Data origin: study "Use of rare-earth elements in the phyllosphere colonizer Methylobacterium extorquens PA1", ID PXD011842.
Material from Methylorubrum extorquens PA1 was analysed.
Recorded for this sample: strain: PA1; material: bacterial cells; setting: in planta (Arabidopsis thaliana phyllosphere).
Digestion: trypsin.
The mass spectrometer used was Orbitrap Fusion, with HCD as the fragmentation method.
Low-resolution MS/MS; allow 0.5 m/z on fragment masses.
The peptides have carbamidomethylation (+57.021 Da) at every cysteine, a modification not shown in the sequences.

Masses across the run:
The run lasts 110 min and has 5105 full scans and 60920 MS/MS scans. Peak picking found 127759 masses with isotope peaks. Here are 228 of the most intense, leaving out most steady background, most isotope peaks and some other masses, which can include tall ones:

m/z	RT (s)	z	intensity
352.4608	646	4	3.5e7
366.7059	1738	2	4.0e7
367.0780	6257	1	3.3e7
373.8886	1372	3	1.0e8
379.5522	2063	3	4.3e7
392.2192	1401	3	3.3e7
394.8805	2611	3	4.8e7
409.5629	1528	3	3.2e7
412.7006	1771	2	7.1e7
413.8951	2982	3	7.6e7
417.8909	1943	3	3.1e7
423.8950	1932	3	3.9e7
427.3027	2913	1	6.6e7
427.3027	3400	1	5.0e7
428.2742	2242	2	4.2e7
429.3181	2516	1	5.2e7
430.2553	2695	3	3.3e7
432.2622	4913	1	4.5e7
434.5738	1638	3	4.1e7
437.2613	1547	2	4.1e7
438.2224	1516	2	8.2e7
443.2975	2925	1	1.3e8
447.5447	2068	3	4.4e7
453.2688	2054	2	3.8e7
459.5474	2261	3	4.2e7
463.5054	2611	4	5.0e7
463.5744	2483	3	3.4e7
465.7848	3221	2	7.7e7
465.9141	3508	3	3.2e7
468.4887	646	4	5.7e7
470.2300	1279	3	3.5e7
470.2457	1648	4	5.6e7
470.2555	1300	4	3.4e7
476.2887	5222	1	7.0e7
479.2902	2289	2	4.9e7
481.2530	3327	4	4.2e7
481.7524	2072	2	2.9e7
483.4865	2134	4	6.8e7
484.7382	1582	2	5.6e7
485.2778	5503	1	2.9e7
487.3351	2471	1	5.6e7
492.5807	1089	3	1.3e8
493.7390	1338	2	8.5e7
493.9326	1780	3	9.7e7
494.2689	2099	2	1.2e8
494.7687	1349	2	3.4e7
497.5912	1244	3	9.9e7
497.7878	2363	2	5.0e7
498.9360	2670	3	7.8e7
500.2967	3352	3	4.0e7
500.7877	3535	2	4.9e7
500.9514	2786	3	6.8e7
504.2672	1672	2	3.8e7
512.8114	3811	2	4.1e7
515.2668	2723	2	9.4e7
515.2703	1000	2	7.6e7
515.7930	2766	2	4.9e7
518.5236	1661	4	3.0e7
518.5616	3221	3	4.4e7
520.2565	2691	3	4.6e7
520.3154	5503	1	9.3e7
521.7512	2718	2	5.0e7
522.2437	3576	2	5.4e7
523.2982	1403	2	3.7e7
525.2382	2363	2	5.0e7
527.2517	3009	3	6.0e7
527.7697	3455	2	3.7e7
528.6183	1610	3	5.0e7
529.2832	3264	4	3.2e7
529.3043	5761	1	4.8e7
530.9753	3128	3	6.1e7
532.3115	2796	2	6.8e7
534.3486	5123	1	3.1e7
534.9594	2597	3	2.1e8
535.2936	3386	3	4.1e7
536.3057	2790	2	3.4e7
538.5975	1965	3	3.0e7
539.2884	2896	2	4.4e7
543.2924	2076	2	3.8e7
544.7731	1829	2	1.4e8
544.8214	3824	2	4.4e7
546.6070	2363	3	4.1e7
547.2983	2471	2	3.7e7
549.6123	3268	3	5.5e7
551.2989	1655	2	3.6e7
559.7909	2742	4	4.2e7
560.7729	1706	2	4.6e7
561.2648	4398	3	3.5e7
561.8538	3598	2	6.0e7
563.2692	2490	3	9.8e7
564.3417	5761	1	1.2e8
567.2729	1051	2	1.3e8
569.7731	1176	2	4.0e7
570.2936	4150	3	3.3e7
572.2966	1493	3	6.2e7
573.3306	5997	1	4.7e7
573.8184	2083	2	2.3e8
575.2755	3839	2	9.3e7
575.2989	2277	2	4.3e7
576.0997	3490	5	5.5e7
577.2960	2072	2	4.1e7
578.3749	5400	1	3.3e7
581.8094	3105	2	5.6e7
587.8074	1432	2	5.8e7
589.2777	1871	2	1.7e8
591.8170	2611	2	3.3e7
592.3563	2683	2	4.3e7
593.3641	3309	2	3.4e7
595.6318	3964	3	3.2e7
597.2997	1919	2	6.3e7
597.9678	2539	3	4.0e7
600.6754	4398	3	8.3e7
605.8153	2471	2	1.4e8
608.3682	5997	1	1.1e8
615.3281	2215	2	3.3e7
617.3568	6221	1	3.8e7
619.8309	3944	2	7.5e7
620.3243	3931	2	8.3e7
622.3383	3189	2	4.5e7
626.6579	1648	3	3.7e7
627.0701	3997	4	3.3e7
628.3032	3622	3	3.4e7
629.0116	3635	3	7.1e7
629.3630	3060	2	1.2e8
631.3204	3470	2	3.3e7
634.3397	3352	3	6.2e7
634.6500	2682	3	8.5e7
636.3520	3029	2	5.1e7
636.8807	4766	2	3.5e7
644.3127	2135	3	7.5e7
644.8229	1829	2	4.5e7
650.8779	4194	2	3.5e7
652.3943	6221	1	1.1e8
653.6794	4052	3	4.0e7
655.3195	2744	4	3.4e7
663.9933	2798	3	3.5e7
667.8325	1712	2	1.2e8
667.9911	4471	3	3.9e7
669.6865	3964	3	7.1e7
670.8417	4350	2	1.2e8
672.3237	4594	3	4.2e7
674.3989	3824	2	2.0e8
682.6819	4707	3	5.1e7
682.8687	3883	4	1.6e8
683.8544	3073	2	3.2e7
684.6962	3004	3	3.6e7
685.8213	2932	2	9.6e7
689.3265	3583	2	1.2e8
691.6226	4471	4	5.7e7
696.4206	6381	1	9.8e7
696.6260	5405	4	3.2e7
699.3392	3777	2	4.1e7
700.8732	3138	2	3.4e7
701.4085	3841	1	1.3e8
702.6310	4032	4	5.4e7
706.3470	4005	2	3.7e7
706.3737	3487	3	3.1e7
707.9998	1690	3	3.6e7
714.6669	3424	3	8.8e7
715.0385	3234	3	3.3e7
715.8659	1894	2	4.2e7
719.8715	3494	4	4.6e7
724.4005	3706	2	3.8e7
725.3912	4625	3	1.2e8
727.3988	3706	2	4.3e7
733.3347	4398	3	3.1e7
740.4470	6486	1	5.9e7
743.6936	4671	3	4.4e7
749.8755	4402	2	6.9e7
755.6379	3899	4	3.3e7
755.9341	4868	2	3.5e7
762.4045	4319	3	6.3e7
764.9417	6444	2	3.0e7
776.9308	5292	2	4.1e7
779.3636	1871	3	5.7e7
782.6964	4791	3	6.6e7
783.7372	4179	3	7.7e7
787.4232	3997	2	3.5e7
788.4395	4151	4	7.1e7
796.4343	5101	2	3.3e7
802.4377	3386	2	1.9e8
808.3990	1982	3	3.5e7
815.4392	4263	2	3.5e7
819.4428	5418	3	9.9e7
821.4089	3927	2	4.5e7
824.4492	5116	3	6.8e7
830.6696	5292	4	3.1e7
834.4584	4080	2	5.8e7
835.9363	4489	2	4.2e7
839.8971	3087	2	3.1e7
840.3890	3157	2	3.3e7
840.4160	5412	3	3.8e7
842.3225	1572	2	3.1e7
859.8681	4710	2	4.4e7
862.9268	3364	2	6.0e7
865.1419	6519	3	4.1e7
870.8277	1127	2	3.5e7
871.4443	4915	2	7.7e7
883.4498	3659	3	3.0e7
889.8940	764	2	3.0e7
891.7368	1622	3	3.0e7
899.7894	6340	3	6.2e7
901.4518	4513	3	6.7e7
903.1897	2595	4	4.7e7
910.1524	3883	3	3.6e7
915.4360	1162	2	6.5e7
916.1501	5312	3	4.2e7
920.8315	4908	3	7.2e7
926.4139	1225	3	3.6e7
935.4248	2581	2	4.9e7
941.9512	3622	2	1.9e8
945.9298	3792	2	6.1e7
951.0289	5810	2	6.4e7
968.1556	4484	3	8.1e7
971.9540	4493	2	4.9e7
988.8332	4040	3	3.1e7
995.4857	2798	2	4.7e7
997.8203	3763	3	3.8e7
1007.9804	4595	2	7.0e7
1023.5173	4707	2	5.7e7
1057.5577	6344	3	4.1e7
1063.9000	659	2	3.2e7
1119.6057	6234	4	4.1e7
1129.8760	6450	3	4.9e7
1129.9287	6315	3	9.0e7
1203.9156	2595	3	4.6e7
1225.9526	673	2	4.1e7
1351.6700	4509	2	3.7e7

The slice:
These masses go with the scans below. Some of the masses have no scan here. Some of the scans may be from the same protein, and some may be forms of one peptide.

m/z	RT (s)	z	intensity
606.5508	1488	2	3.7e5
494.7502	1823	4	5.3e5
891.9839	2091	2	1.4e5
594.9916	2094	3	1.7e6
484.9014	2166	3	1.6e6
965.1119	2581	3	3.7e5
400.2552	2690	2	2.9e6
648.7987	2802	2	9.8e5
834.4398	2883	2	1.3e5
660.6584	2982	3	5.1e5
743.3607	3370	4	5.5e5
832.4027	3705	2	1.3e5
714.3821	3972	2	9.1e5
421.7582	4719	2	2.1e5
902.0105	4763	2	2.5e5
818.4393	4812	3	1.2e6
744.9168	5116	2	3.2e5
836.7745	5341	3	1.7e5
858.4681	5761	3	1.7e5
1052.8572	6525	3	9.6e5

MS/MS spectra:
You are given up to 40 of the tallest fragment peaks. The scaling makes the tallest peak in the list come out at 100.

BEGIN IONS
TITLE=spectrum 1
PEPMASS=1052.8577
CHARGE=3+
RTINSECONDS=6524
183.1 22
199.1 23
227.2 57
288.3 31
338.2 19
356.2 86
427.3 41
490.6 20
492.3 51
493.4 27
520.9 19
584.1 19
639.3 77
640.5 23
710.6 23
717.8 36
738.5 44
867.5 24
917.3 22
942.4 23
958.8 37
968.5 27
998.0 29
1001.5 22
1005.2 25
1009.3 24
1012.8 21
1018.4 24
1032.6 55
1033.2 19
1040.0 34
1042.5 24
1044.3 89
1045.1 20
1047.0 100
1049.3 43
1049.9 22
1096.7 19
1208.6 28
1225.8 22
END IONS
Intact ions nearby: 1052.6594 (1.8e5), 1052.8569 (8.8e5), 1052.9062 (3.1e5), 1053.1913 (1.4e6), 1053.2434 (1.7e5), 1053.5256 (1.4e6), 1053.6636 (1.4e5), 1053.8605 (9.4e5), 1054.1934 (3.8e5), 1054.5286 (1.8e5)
Peak assignments: b2 = 227.2, y2 = 288.3, b3-H2O = 338.2, b3 = 356.2, y4 = 492.3, y5 = 639.3, y5 iso1 = 640.5, y6 or b7 = 738.5, y7 = 867.5, y8 = 968.5, precursor-H2O 3+ = 1047.0, y9 = 1096.7, y10-NH3 = 1208.6, y10 = 1225.8
Candidates, best first:
- LLEVPVSAFFEEGDGAAAQEQTEVFGFLR [0.90]

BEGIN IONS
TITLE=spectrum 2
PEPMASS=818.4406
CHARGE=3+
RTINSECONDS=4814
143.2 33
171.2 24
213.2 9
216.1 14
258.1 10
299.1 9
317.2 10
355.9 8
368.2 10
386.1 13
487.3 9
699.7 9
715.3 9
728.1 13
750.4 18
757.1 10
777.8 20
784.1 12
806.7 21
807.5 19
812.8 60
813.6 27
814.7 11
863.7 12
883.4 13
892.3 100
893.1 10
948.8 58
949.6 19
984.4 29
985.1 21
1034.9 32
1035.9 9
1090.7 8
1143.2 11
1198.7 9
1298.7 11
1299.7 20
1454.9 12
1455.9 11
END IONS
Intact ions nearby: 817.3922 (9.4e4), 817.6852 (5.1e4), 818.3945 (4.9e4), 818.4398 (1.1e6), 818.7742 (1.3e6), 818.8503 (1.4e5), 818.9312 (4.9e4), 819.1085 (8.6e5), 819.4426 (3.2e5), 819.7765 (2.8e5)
Peak assignments: a2 = 143.2, b2 = 171.2, b3 = 258.1, b4-H2O = 368.2, b4 = 386.1, b5 = 487.3, y11 2+ = 699.7, y12 2+ = 728.1, y13 2+ = 777.8, y15 2+ = 863.7, y16 2+ = 892.3, y17 2+ = 948.8, y18 2+ = 984.4, y19 2+ = 1034.9, y22 2+ = 1198.7, y10 = 1298.7, y12 = 1454.9, y12 iso1 = 1455.9
Candidates, best first:
- GLSQTALGTAVGVTFQQVQKYEK [0.99]

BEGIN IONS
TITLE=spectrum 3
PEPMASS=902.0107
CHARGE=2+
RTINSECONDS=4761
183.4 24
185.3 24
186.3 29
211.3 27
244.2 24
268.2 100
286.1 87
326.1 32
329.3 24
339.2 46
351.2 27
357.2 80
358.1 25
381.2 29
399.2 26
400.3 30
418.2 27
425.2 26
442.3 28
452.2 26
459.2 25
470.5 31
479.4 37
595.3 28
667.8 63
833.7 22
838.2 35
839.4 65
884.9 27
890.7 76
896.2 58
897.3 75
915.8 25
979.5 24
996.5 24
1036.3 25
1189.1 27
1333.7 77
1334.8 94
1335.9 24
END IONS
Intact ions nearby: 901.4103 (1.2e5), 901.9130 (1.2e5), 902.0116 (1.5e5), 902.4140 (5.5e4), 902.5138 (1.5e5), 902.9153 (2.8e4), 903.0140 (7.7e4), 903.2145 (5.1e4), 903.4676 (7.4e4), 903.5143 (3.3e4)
Peak assignments: b2 = 185.3, b3-H2O = 268.2, b3 = 286.1, y3-H2O = 329.3, b4-H2O = 381.2, b4 = 399.2, y4-H2O = 400.3, y4 = 418.2, a5 = 442.3, b5-H2O = 452.2, b5 = 470.5, y13 2+ = 667.8, y10 = 1036.3, y13 = 1333.7
Candidates, best first:
- LATLAPLSDTTTSLASLK [0.90]

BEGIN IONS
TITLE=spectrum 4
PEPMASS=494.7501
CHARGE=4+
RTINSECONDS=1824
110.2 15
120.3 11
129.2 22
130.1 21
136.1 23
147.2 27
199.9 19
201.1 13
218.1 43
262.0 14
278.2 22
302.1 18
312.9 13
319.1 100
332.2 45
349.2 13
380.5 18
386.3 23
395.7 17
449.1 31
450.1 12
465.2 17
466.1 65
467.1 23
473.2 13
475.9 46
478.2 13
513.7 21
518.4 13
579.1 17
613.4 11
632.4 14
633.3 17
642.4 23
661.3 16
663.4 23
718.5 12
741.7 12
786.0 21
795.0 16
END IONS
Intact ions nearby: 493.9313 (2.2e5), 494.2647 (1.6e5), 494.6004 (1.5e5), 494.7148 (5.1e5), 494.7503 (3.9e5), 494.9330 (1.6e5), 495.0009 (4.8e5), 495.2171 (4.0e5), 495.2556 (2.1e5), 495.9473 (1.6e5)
Peak assignments: y1 = 147.2, y2 = 218.1, b3 = 386.3, y9 2+ = 465.2, b12 3+ = 473.2, b8 2+ = 475.9, y10 2+ = 513.7, y7 = 661.3, b14-H2O 2+ = 786.0, b14 2+ = 795.0
Candidates, best first:
- HTFHEALNPHMTTAAVAK [0.99]

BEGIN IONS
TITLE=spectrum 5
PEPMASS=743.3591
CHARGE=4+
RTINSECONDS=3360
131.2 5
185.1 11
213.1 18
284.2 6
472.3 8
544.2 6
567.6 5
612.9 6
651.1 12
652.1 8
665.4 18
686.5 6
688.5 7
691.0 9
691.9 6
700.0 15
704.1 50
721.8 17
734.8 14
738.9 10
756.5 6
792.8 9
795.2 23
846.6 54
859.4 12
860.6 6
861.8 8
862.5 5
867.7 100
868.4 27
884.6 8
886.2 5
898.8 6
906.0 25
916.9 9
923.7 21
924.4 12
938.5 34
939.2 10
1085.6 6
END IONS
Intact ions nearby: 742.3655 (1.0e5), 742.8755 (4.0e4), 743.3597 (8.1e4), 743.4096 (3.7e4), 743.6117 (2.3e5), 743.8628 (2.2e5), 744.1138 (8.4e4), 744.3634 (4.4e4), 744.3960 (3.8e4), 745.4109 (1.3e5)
Peak assignments: -
Candidates, best first: no confident match

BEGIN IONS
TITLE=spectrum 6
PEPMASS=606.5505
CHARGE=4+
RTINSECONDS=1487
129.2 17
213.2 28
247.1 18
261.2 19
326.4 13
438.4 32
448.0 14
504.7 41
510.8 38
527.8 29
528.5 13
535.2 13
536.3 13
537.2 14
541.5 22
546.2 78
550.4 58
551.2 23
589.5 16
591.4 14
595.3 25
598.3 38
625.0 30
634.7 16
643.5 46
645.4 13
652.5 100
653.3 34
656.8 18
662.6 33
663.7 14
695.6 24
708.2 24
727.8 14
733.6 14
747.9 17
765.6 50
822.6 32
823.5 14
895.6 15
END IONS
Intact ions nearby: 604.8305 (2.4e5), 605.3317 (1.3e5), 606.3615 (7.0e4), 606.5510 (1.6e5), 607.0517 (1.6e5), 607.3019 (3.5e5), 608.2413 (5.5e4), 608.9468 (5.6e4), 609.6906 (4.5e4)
Peak assignments: -
Candidates, best first: unknown

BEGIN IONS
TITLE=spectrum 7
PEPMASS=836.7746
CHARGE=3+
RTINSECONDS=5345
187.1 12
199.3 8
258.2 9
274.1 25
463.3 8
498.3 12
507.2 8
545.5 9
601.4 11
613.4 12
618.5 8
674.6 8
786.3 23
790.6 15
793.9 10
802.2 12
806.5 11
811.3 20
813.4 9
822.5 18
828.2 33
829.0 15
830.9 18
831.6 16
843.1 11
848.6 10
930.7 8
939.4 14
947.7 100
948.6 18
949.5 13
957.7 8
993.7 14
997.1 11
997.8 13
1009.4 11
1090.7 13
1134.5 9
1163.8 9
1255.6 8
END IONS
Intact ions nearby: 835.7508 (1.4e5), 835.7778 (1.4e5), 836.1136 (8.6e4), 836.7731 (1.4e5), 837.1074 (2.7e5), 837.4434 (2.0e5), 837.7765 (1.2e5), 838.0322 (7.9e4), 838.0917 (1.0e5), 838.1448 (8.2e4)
Peak assignments: b5-H2O or b10 2+ = 498.3, y5 = 507.2, y7-NH3 = 618.5, y16 2+ = 786.3, y24 3+ = 793.9, precursor-H2O 3+ = 830.9, y19 2+ or y10 = 947.7, y20 2+ = 997.1
Candidates, best first:
- ELSGEVPILGVCLGHQAIGAAFGGR [0.60]
- anything else [0.40]

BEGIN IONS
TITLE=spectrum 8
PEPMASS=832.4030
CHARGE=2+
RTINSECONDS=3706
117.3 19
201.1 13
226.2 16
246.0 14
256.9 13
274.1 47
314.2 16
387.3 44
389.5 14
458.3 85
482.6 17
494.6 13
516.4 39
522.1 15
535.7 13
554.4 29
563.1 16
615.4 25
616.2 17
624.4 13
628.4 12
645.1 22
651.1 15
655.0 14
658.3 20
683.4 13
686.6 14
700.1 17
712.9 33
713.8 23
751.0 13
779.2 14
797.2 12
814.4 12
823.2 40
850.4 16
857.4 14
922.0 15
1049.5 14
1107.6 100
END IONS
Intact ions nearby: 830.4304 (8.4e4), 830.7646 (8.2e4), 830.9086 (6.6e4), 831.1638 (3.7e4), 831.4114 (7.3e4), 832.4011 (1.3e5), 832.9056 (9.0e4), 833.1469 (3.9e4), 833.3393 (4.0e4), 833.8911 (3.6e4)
Peak assignments: b2 = 201.1, b3 = 314.2, b5 = 516.4, b6 = 615.4, y7 = 779.2, b8 = 814.4, precursor-H2O 2+ = 823.2, y8 = 850.4, y10 = 1049.5
Candidates, best first:
- SLLMAVQAAGDTDTDR [0.90]

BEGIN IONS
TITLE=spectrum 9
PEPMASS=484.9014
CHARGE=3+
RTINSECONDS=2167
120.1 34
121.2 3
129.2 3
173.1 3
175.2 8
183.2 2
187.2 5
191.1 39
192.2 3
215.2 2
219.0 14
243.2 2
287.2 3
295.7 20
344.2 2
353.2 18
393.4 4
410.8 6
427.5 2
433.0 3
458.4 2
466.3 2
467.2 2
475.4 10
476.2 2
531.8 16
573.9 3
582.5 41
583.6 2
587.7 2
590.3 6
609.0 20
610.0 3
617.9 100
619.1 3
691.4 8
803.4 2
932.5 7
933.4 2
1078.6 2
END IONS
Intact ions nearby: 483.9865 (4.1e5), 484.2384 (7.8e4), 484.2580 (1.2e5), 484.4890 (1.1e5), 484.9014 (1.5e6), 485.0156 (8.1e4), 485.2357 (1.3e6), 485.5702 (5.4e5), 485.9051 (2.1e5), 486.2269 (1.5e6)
Peak assignments: imm F = 120.1, y1 = 175.2, a2 = 191.1, b2 = 219.0, y4 2+ = 295.7, y5 2+ = 353.2, y6 2+ = 410.8, y7-H2O 2+ = 466.3, y7 2+ = 475.4, y8 2+ = 531.8, y9 2+ = 582.5, y4 = 590.3, y10-H2O 2+ = 609.0, y10 2+ = 617.9, y11 2+ = 691.4, y7-NH3 = 932.5, y7-NH3 iso1 = 933.4
Candidates, best first:
- AFATIEDDQMRR [0.99]

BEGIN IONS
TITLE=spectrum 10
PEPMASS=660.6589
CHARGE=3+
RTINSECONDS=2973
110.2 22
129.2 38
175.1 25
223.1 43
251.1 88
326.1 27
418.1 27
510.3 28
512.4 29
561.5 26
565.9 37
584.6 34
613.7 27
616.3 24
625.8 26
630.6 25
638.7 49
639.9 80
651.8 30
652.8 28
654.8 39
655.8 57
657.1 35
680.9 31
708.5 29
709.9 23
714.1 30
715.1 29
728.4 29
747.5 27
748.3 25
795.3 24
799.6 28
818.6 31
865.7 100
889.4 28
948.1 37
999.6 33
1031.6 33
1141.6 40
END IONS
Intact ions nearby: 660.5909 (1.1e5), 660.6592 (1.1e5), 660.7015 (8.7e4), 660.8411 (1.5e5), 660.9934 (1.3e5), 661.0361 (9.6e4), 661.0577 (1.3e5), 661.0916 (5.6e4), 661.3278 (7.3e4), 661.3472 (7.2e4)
Peak assignments: imm H = 110.2, y1 = 175.1, a2 = 223.1, b2 = 251.1, y4 = 512.4, b12 2+ = 584.6, precursor-H2O 3+ = 654.8, y6 = 714.1, b8 = 795.3, y17 2+ = 865.7, y9 = 999.6
Candidates, best first:
- HLTVDAASGEGEVMALSHR [0.99]

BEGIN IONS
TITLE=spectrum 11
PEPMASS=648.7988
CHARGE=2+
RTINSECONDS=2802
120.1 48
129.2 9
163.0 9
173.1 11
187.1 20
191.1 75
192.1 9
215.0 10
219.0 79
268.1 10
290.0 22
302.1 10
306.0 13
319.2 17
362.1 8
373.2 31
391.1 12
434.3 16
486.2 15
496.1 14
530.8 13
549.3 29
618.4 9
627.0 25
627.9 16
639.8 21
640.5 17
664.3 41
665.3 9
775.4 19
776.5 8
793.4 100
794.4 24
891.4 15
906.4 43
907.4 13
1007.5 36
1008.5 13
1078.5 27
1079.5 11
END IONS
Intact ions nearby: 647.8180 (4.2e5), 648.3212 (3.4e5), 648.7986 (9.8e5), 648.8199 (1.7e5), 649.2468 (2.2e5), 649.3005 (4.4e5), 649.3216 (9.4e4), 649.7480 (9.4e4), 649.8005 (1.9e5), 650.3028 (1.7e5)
Peak assignments: imm F = 120.1, a2 = 191.1, b2 = 219.0, b3 = 290.0, b4-H2O = 373.2, b4 = 391.1, y3 = 434.3, b5-H2O = 486.2, y9-H2O 2+ = 530.8, y4 = 549.3, precursor-H2O 2+ = 639.8, y5 = 664.3, y5 iso1 = 665.3, y6-H2O = 775.4, y6-H2O iso1 = 776.5, y6 = 793.4, y6 iso1 = 794.4, y7 = 906.4, y7 iso1 = 907.4, y8 = 1007.5, y8 iso1 = 1008.5, y9 = 1078.5, y9 iso1 = 1079.5
Candidates, best first:
- AFATIEDDQMR [0.99]

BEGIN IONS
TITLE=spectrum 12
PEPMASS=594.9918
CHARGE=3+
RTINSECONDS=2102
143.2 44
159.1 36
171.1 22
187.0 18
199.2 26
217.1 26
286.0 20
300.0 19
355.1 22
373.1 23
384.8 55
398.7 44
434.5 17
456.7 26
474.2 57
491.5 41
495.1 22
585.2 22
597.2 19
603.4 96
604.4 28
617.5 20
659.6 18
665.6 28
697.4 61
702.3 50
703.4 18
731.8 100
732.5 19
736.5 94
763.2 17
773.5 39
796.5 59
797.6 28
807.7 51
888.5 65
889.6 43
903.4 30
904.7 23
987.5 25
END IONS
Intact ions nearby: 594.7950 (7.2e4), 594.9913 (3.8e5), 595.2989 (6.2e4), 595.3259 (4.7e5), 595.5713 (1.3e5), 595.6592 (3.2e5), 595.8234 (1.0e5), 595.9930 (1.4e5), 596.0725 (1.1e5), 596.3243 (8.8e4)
Peak assignments: y3 2+ or b3 2+ = 187.0, y2-H2O = 199.2, y2 = 217.1, b5 2+ = 300.0, y3 = 373.1, b7 2+ = 398.7, y4 = 474.2, y5-H2O or y11-NH3 2+ = 585.2, y5 = 603.4, y5 iso1 = 604.4, b6 = 697.4, y6 = 702.3, y6 iso1 = 703.4, y7 = 773.5, b7 = 796.5, b7 iso1 = 797.6, y8 = 888.5, y8 iso1 = 889.6, y9 = 987.5
Candidates, best first:
- KKDPEVVVDAVETRPT [0.99]

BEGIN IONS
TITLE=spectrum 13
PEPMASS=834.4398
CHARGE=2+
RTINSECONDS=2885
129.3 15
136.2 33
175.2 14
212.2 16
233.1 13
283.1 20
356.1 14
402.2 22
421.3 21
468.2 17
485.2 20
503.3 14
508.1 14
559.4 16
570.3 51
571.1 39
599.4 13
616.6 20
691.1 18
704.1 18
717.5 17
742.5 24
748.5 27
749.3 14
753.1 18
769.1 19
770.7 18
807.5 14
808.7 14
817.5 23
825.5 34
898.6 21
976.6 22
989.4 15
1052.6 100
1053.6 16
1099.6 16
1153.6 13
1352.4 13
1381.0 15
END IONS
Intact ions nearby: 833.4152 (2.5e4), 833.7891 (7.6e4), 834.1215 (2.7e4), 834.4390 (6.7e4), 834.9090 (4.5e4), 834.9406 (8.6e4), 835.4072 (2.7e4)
Peak assignments: y1 = 175.2, b4 = 402.2, y5 = 570.3, b6-NH3 = 599.4, b6 = 616.6, a8 = 742.5, y14 2+ = 748.5, y7 = 770.7, precursor-H2O 2+ = 825.5, y8 or b9 = 898.6, y10 = 1052.6, y10 iso1 = 1053.6, y11 = 1153.6
Candidates, best first:
- TANDLTPGQTVPLQGR [0.99]

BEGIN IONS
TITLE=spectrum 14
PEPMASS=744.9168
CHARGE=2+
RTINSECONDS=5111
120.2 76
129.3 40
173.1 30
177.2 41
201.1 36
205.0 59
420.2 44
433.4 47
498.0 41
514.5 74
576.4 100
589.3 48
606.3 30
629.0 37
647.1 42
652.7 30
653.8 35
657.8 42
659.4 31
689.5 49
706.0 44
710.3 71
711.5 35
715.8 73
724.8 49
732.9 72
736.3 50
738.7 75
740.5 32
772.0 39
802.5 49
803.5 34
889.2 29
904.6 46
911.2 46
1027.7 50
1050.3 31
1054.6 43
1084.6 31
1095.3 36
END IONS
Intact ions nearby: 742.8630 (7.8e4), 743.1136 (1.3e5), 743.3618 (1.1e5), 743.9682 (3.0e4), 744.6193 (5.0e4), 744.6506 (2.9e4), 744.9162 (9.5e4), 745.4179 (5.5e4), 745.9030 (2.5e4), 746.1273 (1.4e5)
Peak assignments: imm F = 120.2, a2 = 177.2, b2 = 205.0, y4 = 420.2, y10 2+ = 514.5, y6 = 576.4, y7 = 689.5, precursor-H2O 2+ = 736.3, y8 = 802.5, y10 = 1027.7, y11 = 1084.6
Candidates, best first:
- GFLSGPQILGVMAAK [0.99]

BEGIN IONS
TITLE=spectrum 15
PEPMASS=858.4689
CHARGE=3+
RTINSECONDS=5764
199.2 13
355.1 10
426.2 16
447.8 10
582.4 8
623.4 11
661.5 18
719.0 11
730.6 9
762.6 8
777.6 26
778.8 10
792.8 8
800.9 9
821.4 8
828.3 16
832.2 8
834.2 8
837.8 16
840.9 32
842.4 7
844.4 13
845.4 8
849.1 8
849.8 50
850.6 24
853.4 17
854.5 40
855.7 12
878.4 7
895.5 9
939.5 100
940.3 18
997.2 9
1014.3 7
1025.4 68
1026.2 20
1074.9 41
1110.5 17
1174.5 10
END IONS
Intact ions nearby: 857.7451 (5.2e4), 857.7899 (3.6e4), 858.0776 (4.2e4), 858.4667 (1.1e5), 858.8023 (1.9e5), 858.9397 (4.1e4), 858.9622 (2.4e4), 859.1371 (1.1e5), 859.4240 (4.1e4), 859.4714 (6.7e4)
Peak assignments: a2 = 199.2, b3 = 355.1, b4 = 426.2, y7 2+ = 447.8, b6 = 582.4, b12-H2O 2+ = 623.4, y13 2+ = 777.6, y14 2+ = 834.2, b16 2+ = 840.9, y16 2+ = 939.5, y18 2+ = 1025.4, y19 2+ = 1074.9, y20 2+ = 1110.5, y21 2+ = 1174.5
Candidates, best first:
- LLQAVGDPLLGWTSIDGRPFYVR [0.90]

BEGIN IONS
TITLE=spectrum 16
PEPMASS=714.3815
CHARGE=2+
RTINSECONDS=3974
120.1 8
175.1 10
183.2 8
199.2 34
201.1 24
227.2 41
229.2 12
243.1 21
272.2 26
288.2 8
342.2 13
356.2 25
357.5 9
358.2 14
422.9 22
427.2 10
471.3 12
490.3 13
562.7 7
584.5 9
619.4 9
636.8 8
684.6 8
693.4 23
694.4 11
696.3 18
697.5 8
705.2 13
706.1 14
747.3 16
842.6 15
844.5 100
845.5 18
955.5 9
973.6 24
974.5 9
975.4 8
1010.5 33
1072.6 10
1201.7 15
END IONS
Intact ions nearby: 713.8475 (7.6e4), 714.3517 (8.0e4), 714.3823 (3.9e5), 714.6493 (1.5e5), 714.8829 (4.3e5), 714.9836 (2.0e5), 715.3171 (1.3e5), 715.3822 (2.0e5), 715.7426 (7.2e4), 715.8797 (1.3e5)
Peak assignments: y1 = 175.1, a2 = 199.2, b2 = 227.2, y2 = 288.2, b3 = 356.2, y8 2+ = 422.9, y4 = 490.3, b5 = 584.5, y5 = 619.4, precursor-H2O 2+ = 705.2, y7 = 747.3, y8 = 844.5, y8 iso1 = 845.5, y9-H2O = 955.5, y9 = 973.6, y9 iso1 = 974.5, y10 = 1072.6, y11 = 1201.7
Candidates, best first:
- ILEVEPGAEAMLR [0.99]

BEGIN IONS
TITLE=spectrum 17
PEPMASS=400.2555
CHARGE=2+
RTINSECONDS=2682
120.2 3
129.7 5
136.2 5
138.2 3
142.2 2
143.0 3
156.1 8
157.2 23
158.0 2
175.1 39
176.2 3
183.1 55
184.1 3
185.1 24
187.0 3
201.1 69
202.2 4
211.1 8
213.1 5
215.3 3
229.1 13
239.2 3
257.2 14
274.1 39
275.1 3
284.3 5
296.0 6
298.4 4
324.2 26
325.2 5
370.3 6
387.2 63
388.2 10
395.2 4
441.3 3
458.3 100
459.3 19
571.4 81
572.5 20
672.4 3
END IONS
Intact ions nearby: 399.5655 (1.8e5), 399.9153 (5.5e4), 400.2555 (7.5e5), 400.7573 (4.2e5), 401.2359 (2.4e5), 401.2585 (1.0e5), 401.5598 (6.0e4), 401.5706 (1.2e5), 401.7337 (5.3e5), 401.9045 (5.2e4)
Peak assignments: y1-H2O = 157.2, y1 = 175.1, a2 = 201.1, b2-H2O = 211.1, b2 = 229.1, y2-NH3 = 257.2, y2 = 274.1, b3-H2O = 324.2, y3-NH3 = 370.3, y3 = 387.2, y3 iso1 = 388.2, b4-H2O = 395.2, y4-NH3 = 441.3, y4 = 458.3, y4 iso1 = 459.3, y5 = 571.4, y5 iso1 = 572.5
Candidates, best first:
- EVLAIVR [0.95]

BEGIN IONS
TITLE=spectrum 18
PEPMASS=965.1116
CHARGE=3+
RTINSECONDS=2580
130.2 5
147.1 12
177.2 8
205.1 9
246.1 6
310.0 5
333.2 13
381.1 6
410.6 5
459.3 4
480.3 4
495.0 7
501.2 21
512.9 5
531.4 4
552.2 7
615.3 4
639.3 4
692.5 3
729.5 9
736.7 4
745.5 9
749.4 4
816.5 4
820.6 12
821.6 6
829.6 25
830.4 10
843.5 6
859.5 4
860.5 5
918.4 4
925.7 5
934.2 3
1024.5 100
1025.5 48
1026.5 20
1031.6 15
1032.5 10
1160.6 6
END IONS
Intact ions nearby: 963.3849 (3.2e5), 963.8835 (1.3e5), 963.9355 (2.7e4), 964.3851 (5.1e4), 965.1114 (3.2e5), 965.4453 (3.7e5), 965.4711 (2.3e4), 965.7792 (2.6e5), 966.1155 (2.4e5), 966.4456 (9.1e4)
Peak assignments: -
Candidates, best first: unassigned

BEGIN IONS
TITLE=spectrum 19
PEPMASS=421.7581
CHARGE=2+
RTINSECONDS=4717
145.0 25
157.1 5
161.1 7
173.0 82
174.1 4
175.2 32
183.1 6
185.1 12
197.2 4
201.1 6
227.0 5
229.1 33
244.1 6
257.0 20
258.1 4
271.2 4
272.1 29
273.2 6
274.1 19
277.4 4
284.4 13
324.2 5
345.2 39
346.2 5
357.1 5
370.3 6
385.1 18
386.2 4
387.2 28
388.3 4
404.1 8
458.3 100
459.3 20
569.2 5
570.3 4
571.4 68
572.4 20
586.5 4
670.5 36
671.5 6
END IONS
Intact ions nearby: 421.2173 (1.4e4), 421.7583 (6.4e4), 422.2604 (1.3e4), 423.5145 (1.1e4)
Peak assignments: a1 = 145.0, y1-H2O = 157.1, b1 = 173.0, y1 = 175.2, a2 = 244.1, y2-NH3 = 257.0, b2 = 272.1, y2 = 274.1, a3 = 357.1, b3 = 385.1, b3 iso1 = 386.2, y3 = 387.2, y3 iso1 = 388.3, y4 = 458.3, y4 iso1 = 459.3, b5 = 569.2, y5 = 571.4, y5 iso1 = 572.4, y6 = 670.5, y6 iso1 = 671.5
Candidates, best first:
- (+43.01)-EVLALVR [0.45]
- (+43.01)-EVLAIVR [0.45]
The I/L forms fit the peaks equally well.

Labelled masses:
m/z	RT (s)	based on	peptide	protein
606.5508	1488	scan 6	not assigned	-
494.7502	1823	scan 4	HTFHEALNPHMTTAAVAK	ABC transporter substrate-binding protein (A0A2N9AVN4)
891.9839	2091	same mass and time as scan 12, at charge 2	KKDPEVVVDAVETRPT	Transcriptional regulator (A0A1S1P7Y4)
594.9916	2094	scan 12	KKDPEVVVDAVETRPT	Transcriptional regulator (A0A1S1P7Y4)
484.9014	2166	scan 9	AFATIEDDQMRR	Transcriptional regulator (A0A1S1P7Y4)
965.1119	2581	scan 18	not assigned	-
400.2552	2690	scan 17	EVLAIVR	Transcriptional regulator (A0A1S1P7Y4)
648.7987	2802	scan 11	AFATIEDDQMR	Transcriptional regulator (A0A1S1P7Y4)
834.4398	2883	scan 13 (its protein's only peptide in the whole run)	TANDLTPGQTVPLQGR	Putative TonB-dependent siderophore receptor (A0A2N9ALA0) (rests on one peptide)
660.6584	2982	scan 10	HLTVDAASGEGEVMALSHR	Aminodeoxychorismate/anthranilate synthase component II (A0AAX3WC43)
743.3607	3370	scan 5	not assigned	-
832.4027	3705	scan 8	SLLMAVQAAGDTDTDR	ABC transporter substrate-binding protein (A0A2N9AVN4)
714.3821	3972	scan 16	ILEVEPGAEAMLR	ABC transporter substrate-binding protein (A0A2N9AVN4)
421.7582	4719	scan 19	(+43.01)-EVLALVR (I or L uncertain)	Transcriptional regulator (A0A1S1P7Y4)
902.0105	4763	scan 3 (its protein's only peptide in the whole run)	LATLAPLSDTTTSLASLK	Phosphomannomutase (A0AAX3WJV9) (rests on one peptide)
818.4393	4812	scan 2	GLSQTALGTAVGVTFQQVQKYEK	Transcriptional regulator (A0A1S1P7Y4)
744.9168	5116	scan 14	GFLSGPQILGVMAAK	Aldehyde oxidase and xanthine dehydrogenase molybdopterin binding (B7KRE4)
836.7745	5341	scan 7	ELSGEVPILGVCLGHQAIGAAFGGR (uncertain)	Aminodeoxychorismate/anthranilate synthase component II (A0AAX3WC43), if the peptide is right
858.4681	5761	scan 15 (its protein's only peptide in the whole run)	LLQAVGDPLLGWTSIDGRPFYVR	DUF2252 domain-containing protein (A0AAX3WKI8) (rests on one peptide)
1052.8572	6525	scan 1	LLEVPVSAFFEEGDGAAAQEQTEVFGFLR	Transcriptional regulator (A0A1S1P7Y4)

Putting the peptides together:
- Scans 1, 2, 9, 11, 12, 17 and 19: 7 peptides of Transcriptional regulator (BK022_06185, A0A1S1P7Y4, Methylorubrum extorquens). These scans cover residues 25-47, 63-91, 101-119 and 127-142 of its 142 residues.
- Scans 4, 8 and 16: 3 peptides of ABC transporter substrate-binding protein (KEC54_07240, A0A2N9AVN4, Methylorubrum extorquens). These scans cover residues 153-170, 329-344 and 394-406 of its 415 residues.